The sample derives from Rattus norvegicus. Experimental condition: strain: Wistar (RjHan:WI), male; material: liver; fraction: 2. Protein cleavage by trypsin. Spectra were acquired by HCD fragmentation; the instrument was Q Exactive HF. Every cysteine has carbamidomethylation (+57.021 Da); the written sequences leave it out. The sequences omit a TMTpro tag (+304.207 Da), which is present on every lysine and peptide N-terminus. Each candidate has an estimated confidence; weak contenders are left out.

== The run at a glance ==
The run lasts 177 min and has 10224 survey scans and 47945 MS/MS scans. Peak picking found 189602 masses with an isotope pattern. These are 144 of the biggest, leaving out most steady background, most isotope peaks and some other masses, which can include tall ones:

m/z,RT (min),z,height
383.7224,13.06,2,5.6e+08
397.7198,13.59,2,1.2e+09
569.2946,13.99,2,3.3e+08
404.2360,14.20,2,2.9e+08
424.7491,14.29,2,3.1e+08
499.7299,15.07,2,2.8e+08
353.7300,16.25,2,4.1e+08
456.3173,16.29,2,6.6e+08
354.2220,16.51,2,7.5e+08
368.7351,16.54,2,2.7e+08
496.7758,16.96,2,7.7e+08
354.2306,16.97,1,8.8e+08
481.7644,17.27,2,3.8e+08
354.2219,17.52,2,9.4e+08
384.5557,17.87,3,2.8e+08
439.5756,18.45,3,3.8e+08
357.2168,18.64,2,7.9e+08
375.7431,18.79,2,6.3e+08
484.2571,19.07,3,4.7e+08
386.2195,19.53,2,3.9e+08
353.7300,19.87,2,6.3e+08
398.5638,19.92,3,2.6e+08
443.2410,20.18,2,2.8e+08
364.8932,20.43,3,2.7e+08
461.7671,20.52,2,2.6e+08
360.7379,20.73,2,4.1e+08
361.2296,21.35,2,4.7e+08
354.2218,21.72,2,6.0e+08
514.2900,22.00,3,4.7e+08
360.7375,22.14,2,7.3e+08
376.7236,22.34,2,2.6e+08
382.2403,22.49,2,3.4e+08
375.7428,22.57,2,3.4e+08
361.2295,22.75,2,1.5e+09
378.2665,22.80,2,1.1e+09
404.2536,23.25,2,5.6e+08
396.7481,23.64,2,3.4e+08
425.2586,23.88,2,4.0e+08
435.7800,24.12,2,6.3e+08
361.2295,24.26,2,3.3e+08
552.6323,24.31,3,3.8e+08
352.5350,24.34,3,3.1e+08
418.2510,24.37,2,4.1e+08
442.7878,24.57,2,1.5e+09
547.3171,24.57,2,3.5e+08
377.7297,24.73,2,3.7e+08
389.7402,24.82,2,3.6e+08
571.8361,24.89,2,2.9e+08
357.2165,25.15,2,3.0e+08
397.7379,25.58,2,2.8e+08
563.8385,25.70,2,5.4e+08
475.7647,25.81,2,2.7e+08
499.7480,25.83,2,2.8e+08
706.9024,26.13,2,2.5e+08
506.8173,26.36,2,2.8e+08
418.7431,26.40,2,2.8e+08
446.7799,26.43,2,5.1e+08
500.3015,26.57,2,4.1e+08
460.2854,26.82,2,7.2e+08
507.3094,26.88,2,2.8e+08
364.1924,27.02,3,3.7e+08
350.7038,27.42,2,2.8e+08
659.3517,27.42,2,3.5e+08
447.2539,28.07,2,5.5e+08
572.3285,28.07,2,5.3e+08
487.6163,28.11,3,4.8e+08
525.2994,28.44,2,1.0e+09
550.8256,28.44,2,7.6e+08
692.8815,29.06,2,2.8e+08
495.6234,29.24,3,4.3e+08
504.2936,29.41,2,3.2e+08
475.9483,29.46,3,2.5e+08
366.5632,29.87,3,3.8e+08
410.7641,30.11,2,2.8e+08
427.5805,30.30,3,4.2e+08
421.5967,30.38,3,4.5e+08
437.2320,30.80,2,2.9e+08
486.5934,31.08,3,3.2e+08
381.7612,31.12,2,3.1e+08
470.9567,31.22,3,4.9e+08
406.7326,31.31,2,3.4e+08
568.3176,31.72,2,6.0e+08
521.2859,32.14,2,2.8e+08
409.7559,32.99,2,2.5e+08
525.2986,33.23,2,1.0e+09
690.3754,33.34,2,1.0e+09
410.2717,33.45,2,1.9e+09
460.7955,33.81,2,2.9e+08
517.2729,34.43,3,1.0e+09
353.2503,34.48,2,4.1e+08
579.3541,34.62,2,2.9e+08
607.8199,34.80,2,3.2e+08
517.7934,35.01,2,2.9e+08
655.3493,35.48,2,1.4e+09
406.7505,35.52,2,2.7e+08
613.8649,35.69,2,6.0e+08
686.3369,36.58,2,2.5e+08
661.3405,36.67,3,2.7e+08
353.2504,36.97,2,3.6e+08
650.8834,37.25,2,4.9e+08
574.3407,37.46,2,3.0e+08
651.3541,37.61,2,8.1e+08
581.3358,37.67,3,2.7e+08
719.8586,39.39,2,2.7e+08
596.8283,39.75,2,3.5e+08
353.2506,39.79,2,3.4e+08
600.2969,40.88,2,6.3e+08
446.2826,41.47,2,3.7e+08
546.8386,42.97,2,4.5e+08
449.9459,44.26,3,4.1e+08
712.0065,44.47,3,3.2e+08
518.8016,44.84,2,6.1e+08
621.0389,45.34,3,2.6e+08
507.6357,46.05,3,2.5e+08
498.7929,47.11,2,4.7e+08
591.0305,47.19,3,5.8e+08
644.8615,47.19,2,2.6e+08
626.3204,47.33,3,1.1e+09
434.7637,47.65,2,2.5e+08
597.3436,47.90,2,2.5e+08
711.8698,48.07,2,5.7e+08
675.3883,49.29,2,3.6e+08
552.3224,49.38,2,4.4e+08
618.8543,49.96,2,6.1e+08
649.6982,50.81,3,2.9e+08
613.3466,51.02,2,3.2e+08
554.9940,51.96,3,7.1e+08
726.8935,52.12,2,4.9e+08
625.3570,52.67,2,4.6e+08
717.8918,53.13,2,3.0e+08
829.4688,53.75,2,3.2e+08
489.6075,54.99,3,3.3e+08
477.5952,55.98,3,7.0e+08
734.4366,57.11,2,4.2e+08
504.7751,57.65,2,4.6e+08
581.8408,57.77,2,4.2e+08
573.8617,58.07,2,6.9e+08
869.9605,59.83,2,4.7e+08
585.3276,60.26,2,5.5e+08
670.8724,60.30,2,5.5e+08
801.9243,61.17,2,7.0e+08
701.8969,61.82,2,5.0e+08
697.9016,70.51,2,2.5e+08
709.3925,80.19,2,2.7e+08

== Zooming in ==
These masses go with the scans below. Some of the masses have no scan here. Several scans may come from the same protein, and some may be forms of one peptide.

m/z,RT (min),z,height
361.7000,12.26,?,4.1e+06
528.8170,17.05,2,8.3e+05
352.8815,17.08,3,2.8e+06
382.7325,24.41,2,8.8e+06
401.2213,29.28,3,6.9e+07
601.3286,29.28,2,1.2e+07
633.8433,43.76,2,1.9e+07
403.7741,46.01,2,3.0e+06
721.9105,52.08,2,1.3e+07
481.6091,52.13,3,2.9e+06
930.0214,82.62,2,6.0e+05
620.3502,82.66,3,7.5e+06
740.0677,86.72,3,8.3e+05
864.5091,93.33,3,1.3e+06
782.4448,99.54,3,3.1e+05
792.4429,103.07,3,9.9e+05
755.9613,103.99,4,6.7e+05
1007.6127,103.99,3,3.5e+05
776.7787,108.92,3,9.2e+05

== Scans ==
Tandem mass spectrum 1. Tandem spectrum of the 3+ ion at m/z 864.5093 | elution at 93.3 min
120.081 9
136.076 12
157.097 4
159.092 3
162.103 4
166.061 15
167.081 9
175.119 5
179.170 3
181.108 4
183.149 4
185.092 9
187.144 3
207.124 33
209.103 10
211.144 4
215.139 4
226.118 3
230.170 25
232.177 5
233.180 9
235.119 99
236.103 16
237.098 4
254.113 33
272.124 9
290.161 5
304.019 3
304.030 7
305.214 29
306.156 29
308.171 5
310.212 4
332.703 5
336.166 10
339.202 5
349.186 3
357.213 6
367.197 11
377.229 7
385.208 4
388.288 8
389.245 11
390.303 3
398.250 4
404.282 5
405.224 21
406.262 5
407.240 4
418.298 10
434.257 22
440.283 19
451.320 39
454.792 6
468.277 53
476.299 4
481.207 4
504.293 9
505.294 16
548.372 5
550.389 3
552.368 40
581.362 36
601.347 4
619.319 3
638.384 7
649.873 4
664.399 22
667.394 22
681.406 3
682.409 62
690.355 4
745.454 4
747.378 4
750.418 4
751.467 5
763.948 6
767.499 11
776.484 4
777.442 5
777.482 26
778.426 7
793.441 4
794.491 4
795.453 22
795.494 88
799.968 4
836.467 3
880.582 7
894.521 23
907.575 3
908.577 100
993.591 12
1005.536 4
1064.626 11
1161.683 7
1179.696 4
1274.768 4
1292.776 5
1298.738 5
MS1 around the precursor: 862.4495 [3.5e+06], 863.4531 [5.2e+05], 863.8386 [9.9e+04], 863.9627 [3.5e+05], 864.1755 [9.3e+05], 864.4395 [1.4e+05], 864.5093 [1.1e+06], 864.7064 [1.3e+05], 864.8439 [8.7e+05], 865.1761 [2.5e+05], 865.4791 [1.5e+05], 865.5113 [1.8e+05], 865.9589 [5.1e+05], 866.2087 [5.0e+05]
Best match: YITLLPSSLPHAVVQDTK at M+1
Match probability: 99%
Assigned peaks: imm. Y (136.076), int(PS-CO) (157.097), int(PS-H2O) (167.081), int(HA-CO) (181.108), int(LP-CO) (183.149), int(PS) (185.092), int(IT-CO) (187.144), int(PH-CO) (207.124), int(HA) (209.103), int(LP) (211.144), int(IT) (215.139), int(PH) (235.119), int(PSS-H2O) (254.113), int(PSS) (272.124), cleaved tag (305.214), int(PHA) (306.156), int(HAV) (308.171), int(LPSS) (385.208), int(PHAV) (405.224), int(HAVV) (407.240), a1 (440.283), y1 (451.320), b1 (468.277), int(PHAVV) (504.293), int(PHAVV) M+1 (505.294), y2 (552.368), b2 (581.362), y8^2+ (601.347), int(PSSLPH) (619.319), y9^2+ (649.873), b3-H2O (664.399), y3 (667.394), b3 (682.409), b11^2+ (763.948), a4 (767.499), y4-H2O (777.442), b4-H2O (777.482), y4-NH3 (778.426), y12^2+ (793.441), y4 (795.453), b4 (795.494), a5 (880.582), y5 (894.521), b5 (908.577), y6 (993.591), y7 (1064.626), b8-H2O (1161.683), b8 (1179.696), b9-H2O (1274.768), b9 (1292.776), y9 (1298.738)

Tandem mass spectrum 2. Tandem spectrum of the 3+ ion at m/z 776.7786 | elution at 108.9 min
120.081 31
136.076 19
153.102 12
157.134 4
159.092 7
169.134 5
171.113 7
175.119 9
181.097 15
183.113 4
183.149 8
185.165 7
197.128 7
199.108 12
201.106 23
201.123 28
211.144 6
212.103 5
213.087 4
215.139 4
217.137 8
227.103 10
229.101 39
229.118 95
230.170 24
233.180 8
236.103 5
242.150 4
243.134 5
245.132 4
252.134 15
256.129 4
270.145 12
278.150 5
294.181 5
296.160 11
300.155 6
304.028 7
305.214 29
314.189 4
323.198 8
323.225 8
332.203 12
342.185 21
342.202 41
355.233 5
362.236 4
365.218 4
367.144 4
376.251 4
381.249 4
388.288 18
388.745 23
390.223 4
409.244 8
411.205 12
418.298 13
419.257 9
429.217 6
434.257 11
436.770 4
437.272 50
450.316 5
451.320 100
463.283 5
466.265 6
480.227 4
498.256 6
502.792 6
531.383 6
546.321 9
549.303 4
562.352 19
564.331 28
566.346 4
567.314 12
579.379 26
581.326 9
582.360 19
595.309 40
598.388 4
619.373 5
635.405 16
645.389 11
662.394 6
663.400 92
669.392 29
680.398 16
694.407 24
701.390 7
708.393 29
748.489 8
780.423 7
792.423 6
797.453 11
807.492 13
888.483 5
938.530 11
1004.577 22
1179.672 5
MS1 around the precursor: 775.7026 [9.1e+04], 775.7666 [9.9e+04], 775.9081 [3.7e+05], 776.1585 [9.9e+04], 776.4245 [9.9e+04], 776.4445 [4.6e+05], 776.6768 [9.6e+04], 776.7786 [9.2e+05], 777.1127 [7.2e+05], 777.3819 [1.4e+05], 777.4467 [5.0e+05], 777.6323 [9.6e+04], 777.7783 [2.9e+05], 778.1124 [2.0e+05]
Best match: GTTVLPMLSSVMLDQK
Match probability: 99%
Assigned peaks: cleaved tag (305.214), int(LPM) (342.185), b1 (362.236), int(PMLS) (429.217), y1 (451.320), b2 (463.283), b3-H2O (546.321), y2-NH3 (562.352), b3 (564.331), y2 (579.379), a4 (635.405), b4-H2O (645.389), b4 (663.400), y3 (694.407), y4 (807.492), y5 (938.530), b7 (1004.577)

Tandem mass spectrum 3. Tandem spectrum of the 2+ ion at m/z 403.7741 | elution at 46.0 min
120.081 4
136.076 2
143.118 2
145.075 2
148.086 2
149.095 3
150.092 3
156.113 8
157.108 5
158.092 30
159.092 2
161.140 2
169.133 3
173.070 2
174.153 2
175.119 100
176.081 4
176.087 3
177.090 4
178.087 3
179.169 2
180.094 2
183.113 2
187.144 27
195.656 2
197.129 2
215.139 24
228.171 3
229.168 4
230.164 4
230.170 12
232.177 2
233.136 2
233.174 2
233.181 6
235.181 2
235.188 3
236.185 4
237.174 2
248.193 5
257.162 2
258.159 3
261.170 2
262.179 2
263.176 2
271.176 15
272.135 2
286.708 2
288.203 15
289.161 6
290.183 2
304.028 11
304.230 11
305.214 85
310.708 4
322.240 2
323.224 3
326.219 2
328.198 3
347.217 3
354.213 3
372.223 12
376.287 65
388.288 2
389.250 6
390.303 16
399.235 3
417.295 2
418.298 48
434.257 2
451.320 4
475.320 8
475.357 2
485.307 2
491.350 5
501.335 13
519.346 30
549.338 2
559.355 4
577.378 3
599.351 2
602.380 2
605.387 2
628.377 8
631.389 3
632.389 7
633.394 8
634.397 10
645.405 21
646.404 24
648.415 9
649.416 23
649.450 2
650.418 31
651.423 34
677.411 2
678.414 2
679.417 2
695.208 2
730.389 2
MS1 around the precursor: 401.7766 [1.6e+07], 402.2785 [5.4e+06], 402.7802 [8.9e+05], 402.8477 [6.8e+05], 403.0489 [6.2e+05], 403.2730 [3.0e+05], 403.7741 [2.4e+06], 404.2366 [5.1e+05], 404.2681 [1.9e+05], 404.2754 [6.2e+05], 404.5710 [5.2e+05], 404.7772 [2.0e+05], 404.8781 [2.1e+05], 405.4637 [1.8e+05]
Best match: no peptide assigned

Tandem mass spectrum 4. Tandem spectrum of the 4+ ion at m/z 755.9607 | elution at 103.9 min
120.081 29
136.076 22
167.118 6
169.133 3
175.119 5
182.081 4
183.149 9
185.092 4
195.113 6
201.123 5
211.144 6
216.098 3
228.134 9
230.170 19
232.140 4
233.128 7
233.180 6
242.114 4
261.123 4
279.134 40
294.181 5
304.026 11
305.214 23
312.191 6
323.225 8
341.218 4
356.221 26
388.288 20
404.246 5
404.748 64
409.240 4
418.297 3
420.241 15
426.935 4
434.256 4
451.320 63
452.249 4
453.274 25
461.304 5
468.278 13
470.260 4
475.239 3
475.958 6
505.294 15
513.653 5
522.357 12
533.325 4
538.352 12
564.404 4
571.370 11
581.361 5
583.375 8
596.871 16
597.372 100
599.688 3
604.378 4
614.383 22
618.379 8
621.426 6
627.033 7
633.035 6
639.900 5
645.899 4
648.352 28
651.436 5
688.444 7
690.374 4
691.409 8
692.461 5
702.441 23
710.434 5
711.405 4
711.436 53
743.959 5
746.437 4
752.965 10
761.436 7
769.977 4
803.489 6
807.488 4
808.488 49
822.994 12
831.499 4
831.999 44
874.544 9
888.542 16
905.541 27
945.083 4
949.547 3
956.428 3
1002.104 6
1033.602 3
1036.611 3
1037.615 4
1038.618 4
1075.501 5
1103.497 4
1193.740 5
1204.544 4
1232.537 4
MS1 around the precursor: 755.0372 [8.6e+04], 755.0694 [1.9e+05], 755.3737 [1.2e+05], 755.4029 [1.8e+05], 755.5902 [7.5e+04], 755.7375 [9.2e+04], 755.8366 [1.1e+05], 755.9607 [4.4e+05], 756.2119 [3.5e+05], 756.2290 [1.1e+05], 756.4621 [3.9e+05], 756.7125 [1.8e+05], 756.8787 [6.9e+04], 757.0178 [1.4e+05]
Best match: DLDIKPITTGIINLPPPYK
Match probability: 99%
Assigned peaks: imm. Y (136.076), int(PP-CO) (167.118), int(PI-CO) (183.149), int(PP) (195.113), int(PI) (211.144), int(IN) (228.134), int(PY-CO) (233.128), int(PY) (261.123), int(PIT-H2O) (294.181), cleaved tag (305.214), int(PIT) (312.191), int(IIN) (341.218), y3^2+ (356.221), y4^2+ (404.748), b1 (420.241), y1 (451.320), y5^2+ (453.274), int(PITTG) (470.260), b2 (533.325), b5^2+ (597.372), y2 (614.383), b6^2+ (645.899), b3 (648.352), b7^2+ (702.441), y3 (711.436), b8-H2O^2+ (743.959), b8^2+ (752.965), b4 (761.436), b9^2+ (803.489), y4 (808.488), b10-H2O^2+ (822.994), b10^2+ (831.999), b11^2+ (888.542), y5 (905.541), b12^2+ (945.083), b13^2+ (1002.104), b5 (1193.740)

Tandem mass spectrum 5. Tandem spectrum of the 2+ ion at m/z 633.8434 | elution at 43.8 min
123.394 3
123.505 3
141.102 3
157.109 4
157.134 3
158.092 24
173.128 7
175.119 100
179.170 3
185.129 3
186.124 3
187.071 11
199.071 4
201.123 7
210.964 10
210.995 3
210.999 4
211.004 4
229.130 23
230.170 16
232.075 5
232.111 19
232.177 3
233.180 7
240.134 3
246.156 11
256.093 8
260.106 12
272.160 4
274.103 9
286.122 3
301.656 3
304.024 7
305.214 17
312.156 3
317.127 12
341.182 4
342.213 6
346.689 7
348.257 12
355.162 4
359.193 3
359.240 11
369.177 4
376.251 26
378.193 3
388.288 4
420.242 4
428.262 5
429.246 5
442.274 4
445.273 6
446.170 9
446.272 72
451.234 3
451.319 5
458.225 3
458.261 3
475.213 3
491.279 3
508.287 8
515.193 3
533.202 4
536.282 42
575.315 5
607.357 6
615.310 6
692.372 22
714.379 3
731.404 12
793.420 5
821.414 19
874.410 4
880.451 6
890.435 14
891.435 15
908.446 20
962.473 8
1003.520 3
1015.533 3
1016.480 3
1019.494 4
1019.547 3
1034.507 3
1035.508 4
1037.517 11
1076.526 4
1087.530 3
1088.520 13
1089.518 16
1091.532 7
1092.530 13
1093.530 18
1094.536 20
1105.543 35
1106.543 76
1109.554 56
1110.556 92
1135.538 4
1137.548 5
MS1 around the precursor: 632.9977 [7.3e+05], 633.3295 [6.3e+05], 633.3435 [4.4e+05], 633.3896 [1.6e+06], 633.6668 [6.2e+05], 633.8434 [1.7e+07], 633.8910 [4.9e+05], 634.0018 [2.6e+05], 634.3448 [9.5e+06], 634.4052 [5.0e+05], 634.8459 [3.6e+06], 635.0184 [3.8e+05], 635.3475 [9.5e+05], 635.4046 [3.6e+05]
Best match: ACVGESLAR
Match probability: 99%
Assigned peaks: y1-H2O (157.109), int(LA-CO) (157.134), y1-NH3 (158.092), int(SL-CO) (173.128), y1 (175.119), int(LA) (185.129), int(GE) (187.071), int(SL) (201.123), y2-NH3 (229.130), int(CV-CO) (232.111), y2 (246.156), int(GES-H2O) (256.093), int(CV) (260.106), int(SLA) (272.160), int(GES) (274.103), cleaved tag (305.214), int(CVG) (317.127), y3-NH3 (342.213), a1 (348.257), y3 (359.240), b1 (376.251), y4-H2O (428.262), y4-NH3 (429.246), int(CVGE) (446.170), y4 (446.272), a2 (508.287), b2 (536.282), y5 (575.315), a3 (607.357), y6-NH3 (615.310), b4 (692.372), y7-NH3 (714.379), y7 (731.404), a5 (793.420), b5 (821.414), y8-NH3 (874.410), a6 (880.451), b6-H2O (890.435), y8 (891.435), b6 (908.446), b7-H2O (1003.520)

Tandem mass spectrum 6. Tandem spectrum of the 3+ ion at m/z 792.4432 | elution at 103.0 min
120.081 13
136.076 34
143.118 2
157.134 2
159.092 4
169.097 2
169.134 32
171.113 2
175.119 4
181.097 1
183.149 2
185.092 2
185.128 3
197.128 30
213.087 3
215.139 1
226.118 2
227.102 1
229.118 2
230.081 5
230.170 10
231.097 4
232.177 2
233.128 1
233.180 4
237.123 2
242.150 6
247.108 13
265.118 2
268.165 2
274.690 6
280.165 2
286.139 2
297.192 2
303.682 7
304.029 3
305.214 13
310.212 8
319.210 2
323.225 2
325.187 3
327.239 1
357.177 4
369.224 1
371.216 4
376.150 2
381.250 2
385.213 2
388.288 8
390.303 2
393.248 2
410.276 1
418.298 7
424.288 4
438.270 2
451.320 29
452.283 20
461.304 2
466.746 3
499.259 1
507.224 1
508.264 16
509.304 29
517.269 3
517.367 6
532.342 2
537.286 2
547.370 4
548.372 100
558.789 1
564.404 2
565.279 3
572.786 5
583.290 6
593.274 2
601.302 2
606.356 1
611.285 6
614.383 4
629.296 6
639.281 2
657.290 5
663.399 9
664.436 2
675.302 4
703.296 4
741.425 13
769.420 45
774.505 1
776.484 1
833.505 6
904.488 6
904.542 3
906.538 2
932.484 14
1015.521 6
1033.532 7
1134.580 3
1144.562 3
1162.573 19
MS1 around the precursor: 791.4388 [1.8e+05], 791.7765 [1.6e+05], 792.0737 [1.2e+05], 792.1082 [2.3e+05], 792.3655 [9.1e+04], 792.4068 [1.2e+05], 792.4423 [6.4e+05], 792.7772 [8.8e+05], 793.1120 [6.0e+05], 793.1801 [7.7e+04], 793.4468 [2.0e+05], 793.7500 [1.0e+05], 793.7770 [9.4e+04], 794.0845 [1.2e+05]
Best match: FGPYYTEPVIAGLDPK
Match probability: 99%
Assigned peaks: imm. F (120.081), imm. Y (136.076), int(GL-CO) (143.118), int(IA-CO) (157.134), int(PV-CO) (169.134), int(GL) (171.113), int(DP-CO) (185.092), int(IA) (185.128), int(PV) (197.128), int(DP) (213.087), int(EP) (227.102), int(LD) (229.118), int(TE) (231.097), int(YT-CO) (237.123), int(IAG) (242.150), int(YT-H2O) (247.108), int(YT) (265.118), y2^2+ (274.690), int(GLD) (286.139), cleaved tag (305.214), int(PVI) (310.212), int(AGLD) (357.177), int(PVIA) (381.250), a1 (424.288), int(PVIAG) (438.270), y1 (451.320), b1 (452.283), b2 (509.304), y2 (548.372), b3 (606.356), y3 (663.399), a4 (741.425), b4 (769.420), y4 (776.484), y5 (833.505), a5 (904.488), y6 (904.542), b5 (932.484), b6-H2O (1015.521), b6 (1033.532), a7 (1134.580), b7-H2O (1144.562), b7 (1162.573)

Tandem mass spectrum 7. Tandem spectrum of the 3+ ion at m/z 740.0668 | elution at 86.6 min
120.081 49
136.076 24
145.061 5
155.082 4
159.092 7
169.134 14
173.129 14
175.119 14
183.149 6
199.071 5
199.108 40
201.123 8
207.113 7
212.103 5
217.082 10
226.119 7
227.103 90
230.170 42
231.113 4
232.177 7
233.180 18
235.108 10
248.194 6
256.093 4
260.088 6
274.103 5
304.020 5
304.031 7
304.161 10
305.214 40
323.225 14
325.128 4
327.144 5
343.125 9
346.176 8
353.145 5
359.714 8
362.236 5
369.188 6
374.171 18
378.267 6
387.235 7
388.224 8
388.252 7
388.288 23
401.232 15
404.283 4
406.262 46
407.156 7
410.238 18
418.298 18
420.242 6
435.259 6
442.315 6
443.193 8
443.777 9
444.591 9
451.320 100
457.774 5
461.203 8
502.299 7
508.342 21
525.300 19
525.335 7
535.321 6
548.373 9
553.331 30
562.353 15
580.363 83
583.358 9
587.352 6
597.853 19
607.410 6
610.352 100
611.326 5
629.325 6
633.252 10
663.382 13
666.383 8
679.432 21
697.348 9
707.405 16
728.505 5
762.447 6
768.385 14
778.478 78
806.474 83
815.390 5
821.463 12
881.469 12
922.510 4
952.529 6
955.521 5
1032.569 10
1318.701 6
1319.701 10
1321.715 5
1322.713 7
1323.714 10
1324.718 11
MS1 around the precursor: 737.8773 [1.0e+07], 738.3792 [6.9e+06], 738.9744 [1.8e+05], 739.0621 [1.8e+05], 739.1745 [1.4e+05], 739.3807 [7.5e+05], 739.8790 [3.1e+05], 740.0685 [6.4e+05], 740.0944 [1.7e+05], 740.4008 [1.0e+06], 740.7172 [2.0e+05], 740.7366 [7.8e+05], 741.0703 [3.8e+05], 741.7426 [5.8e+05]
Best match: TFGPVPEFSGDTVEK
Match probability: 99%
Assigned peaks: imm. F (120.081), int(GDT-H2O) (256.093), int(SGD) (260.088), int(GDT) (274.103), cleaved tag (305.214), int(PEF) (374.171), a1 (378.267), b1 (406.262), int(FSGD) (407.156), y1 (451.320), int(PEFS) (461.203), a2 (525.335), b2-H2O (535.321), b2 (553.331), y2-H2O (562.353), y2 (580.363), b3 (610.352), int(PEFSGD) (633.252), y3 (679.432), b4 (707.405), a5 (778.478), b5 (806.474), y6 (952.529), b7 (1032.569)

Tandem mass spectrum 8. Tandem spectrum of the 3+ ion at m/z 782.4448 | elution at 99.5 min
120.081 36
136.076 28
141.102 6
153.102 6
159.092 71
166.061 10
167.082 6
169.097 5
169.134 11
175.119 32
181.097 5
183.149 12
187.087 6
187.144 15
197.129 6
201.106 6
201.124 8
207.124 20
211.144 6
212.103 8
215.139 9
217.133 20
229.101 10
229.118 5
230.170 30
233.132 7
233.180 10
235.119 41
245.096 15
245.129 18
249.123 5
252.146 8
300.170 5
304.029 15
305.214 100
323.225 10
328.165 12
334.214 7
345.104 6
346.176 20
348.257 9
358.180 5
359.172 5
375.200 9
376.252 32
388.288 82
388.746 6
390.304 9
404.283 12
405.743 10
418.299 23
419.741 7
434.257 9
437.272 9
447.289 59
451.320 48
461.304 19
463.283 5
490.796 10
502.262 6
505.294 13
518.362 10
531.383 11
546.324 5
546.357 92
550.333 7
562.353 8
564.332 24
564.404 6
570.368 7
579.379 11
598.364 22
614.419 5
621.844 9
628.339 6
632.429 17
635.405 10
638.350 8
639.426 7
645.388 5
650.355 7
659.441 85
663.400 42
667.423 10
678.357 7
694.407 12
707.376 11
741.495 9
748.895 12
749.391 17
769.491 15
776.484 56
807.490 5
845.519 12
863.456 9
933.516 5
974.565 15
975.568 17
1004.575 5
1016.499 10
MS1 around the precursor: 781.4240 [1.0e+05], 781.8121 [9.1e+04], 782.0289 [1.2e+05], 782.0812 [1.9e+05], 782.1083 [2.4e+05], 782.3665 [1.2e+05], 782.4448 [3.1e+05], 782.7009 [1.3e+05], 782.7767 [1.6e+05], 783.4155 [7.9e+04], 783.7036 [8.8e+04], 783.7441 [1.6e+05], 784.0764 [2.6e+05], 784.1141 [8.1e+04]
Best match: GTTVLPMLSSVM(ox)LDQK at M+1
Match probability: 85%
Not ruled out: something unlisted (prob. 15%)
Assigned peaks: cleaved tag (305.214), y1 (451.320), b2 (463.283), b3-H2O (546.324), y2-NH3 (562.353), b3 (564.332), y2 (579.379), a4 (635.405), b4-H2O (645.388), b4 (663.400), y3 (694.407), b5 (776.484), y4 (807.490), b7 (1004.575)

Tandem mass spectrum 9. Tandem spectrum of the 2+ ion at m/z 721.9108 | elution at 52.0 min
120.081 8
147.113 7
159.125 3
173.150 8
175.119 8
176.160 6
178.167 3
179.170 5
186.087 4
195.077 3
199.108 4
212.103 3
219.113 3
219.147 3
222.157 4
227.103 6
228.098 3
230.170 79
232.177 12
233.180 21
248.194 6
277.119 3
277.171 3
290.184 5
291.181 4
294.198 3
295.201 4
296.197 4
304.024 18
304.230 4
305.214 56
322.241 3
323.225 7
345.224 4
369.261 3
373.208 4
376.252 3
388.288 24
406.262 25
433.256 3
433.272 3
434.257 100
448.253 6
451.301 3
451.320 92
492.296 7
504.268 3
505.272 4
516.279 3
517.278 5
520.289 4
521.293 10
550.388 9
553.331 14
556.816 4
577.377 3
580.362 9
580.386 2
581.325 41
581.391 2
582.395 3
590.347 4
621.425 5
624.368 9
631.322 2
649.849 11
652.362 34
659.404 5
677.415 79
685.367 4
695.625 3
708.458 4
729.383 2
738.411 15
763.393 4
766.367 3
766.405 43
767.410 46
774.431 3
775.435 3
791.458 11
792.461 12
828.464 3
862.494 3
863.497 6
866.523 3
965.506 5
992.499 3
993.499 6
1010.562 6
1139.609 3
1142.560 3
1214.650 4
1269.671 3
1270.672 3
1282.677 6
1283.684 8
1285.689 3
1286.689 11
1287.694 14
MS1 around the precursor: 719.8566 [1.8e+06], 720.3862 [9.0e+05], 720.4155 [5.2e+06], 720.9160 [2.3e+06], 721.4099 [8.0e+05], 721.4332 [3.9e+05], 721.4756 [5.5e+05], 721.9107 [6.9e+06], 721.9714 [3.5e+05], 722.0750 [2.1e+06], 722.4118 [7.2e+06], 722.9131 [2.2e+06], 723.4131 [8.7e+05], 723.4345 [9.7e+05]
Best match: EFANPEK
Match probability: 99%
Assigned peaks: imm. F (120.081), int(AN) (186.087), int(PE-CO) (199.108), int(NP) (212.103), int(FA) (219.113), int(PE) (227.103), cleaved tag (305.214), a1 (406.262), b1 (434.257), y1 (451.320), a2 (553.331), y2 (580.362), b2 (581.325), a3 (624.368), b3 (652.362), y3-H2O (659.404), y3 (677.415), a4 (738.411), b4 (766.405), y4-NH3 (774.431), y4 (791.458), y5 (862.494), b6 (992.499)

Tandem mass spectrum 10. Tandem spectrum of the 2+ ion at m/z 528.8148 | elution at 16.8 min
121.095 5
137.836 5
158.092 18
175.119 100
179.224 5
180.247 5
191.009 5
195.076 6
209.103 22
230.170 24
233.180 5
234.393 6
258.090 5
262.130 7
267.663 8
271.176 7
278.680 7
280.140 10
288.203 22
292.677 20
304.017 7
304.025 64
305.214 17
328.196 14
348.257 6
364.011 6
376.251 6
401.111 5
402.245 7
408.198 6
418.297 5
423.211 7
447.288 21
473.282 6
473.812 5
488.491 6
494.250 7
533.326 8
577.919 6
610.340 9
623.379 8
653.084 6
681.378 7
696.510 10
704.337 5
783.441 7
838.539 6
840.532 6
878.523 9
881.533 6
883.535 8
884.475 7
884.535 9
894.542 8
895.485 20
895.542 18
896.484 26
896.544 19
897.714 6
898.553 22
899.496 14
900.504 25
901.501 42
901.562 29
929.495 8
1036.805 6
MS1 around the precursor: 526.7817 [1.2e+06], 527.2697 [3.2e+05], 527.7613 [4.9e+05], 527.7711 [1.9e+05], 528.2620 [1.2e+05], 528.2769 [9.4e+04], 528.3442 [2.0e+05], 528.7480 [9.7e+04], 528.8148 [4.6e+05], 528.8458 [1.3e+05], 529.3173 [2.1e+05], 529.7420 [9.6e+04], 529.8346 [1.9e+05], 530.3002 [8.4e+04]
Best match: AAHAAGVR
Match probability: 99%
Assigned peaks: y1-NH3 (158.092), y1 (175.119), int(AHA) (280.140), cleaved tag (305.214), b4^2+ (328.196), a1 (348.257), b1 (376.251), y4 (402.245), b2 (447.288), y5 (473.282), y6 (610.340), y7 (681.378), b6 (783.441)

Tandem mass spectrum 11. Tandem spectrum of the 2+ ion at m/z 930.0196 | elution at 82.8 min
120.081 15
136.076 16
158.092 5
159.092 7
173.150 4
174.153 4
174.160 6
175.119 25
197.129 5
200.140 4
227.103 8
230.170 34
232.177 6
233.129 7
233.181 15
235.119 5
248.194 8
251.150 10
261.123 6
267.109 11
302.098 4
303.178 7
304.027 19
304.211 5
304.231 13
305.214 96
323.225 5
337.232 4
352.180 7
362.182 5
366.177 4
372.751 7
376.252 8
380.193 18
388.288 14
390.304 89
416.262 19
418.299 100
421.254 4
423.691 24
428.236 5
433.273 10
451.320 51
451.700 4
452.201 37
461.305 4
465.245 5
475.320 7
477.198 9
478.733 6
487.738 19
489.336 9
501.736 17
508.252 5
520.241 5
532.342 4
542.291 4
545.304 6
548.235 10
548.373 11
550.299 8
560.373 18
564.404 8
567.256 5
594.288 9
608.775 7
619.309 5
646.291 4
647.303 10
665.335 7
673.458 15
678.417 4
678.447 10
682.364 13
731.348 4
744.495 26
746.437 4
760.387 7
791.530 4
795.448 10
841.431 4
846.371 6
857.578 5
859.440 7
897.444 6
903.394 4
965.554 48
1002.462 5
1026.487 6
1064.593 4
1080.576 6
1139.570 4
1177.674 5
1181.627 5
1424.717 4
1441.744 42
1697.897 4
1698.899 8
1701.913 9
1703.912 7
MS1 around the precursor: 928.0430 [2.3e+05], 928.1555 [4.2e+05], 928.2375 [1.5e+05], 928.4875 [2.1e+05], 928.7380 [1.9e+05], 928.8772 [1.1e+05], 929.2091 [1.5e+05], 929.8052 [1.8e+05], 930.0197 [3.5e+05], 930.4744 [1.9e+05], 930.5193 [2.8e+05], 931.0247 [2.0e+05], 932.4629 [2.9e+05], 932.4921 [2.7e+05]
Best match: LPYTDAVLHEIQR
Match probability: 99%
Assigned peaks: imm. Y (136.076), y1-NH3 (158.092), y1 (175.119), y2 (303.178), cleaved tag (305.214), int(LHE-H2O) (362.182), int(LHE) (380.193), a1 (390.304), y3 (416.262), b1 (418.299), int(AVLH) (421.254), int(PYTD) (477.198), int(HEIQ) (508.252), y4 (545.304), int(PYTDA) (548.235), int(PYTDAV) (647.303), y5-NH3 (665.335), b3 (678.417), y5 (682.364), y6 (795.448), y8 (965.554), b7 (1064.593), y9 (1080.576), b8 (1177.674), y10 (1181.627), y12-NH3 (1424.717), y12 (1441.744)

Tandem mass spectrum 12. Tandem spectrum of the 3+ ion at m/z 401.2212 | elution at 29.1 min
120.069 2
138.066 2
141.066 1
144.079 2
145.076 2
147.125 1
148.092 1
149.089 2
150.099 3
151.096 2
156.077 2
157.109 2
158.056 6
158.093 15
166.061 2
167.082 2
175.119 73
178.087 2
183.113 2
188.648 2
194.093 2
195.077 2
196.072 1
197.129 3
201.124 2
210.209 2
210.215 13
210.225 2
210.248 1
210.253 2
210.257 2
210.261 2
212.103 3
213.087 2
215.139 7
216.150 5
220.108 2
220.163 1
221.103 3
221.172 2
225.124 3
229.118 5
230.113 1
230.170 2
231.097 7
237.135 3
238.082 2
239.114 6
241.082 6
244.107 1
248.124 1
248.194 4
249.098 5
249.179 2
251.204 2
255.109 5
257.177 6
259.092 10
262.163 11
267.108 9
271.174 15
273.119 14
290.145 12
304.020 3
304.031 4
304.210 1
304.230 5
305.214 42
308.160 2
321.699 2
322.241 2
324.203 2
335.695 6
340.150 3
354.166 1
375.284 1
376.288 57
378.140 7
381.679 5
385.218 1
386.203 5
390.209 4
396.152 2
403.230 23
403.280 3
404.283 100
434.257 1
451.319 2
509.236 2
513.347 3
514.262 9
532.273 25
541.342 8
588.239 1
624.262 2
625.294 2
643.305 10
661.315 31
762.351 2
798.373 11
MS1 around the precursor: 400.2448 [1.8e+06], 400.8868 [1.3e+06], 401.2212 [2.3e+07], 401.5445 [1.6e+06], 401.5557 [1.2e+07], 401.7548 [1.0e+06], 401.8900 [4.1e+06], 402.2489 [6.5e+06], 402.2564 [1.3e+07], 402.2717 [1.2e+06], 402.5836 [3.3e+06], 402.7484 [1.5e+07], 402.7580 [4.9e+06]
Best match: VHEELDR
Match probability: 85%
Not ruled out: VHEEIDR (prob. 15%)
Leucine and isoleucine cannot be told apart here.
Assigned peaks for the leading candidate: y1-H2O (157.109), y1-NH3 (158.093), y1 (175.119), int(LD-CO) (201.124), int(LD) (229.118), int(EE-CO) (231.097), int(HE-CO) (239.114), int(EE-H2O) (241.082), int(HE-H2O) (249.098), int(EE) (259.092), int(HE) (267.108), b2^2+ (271.174), y2-NH3 (273.119), y2 (290.145), cleaved tag (305.214), b3^2+ (335.695), a1 (376.288), int(HEE-H2O) (378.140), y3-H2O (385.218), y3-NH3 (386.203), int(HEE) (396.152), y3 (403.230), b1 (404.283), int(HEEL) (509.236), a2 (513.347), y4-H2O (514.262), y4 (532.273), b2 (541.342), y5-H2O (643.305), y5 (661.315), y6 (798.373)

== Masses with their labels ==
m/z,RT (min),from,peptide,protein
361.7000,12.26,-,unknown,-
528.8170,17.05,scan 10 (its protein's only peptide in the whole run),AAHAAGVR,Upp1 (rests on one peptide)
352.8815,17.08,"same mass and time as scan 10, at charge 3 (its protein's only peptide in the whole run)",AAHAAGVR,Upp1 (rests on one peptide)
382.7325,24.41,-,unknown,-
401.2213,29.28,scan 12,VHEELDR,Cyp2c23 (or a close relative)
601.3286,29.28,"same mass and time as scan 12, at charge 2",VHEELDR,Cyp2c23 (or a close relative)
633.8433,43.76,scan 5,ACVGESLAR,Cyp2c23
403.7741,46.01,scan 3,unknown,-
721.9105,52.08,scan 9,EFANPEK,Cyp2c23
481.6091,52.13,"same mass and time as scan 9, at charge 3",EFANPEK,Cyp2c23
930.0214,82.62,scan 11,LPYTDAVLHEIQR,Cyp2c23
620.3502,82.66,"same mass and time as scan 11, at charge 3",LPYTDAVLHEIQR,Cyp2c23
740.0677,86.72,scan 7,TFGPVPEFSGDTVEK,Cryl1
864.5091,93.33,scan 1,YITLLPSSLPHAVVQDTK at M+1,Cyp2c23
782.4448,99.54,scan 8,GTTVLPMLSSVM(ox)LDQK at M+1,Cyp2c23
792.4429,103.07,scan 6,FGPYYTEPVIAGLDPK,Psmb3
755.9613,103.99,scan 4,DLDIKPITTGIINLPPPYK,Cyp2c23
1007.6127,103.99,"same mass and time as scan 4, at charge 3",DLDIKPITTGIINLPPPYK,Cyp2c23
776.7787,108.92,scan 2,GTTVLPMLSSVMLDQK,Cyp2c23

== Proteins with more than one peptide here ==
- Scans 1, 2, 4, 5, 8, 9, 11 and 12: 7 peptides of Cytochrome P450 2C23 (Cyp2c23, P24470). These scans cover residues 327-333, 349-379, 388-410, 438-446 and 470-488 of its 494 residues. 1 of the peptides could also come from a close relative.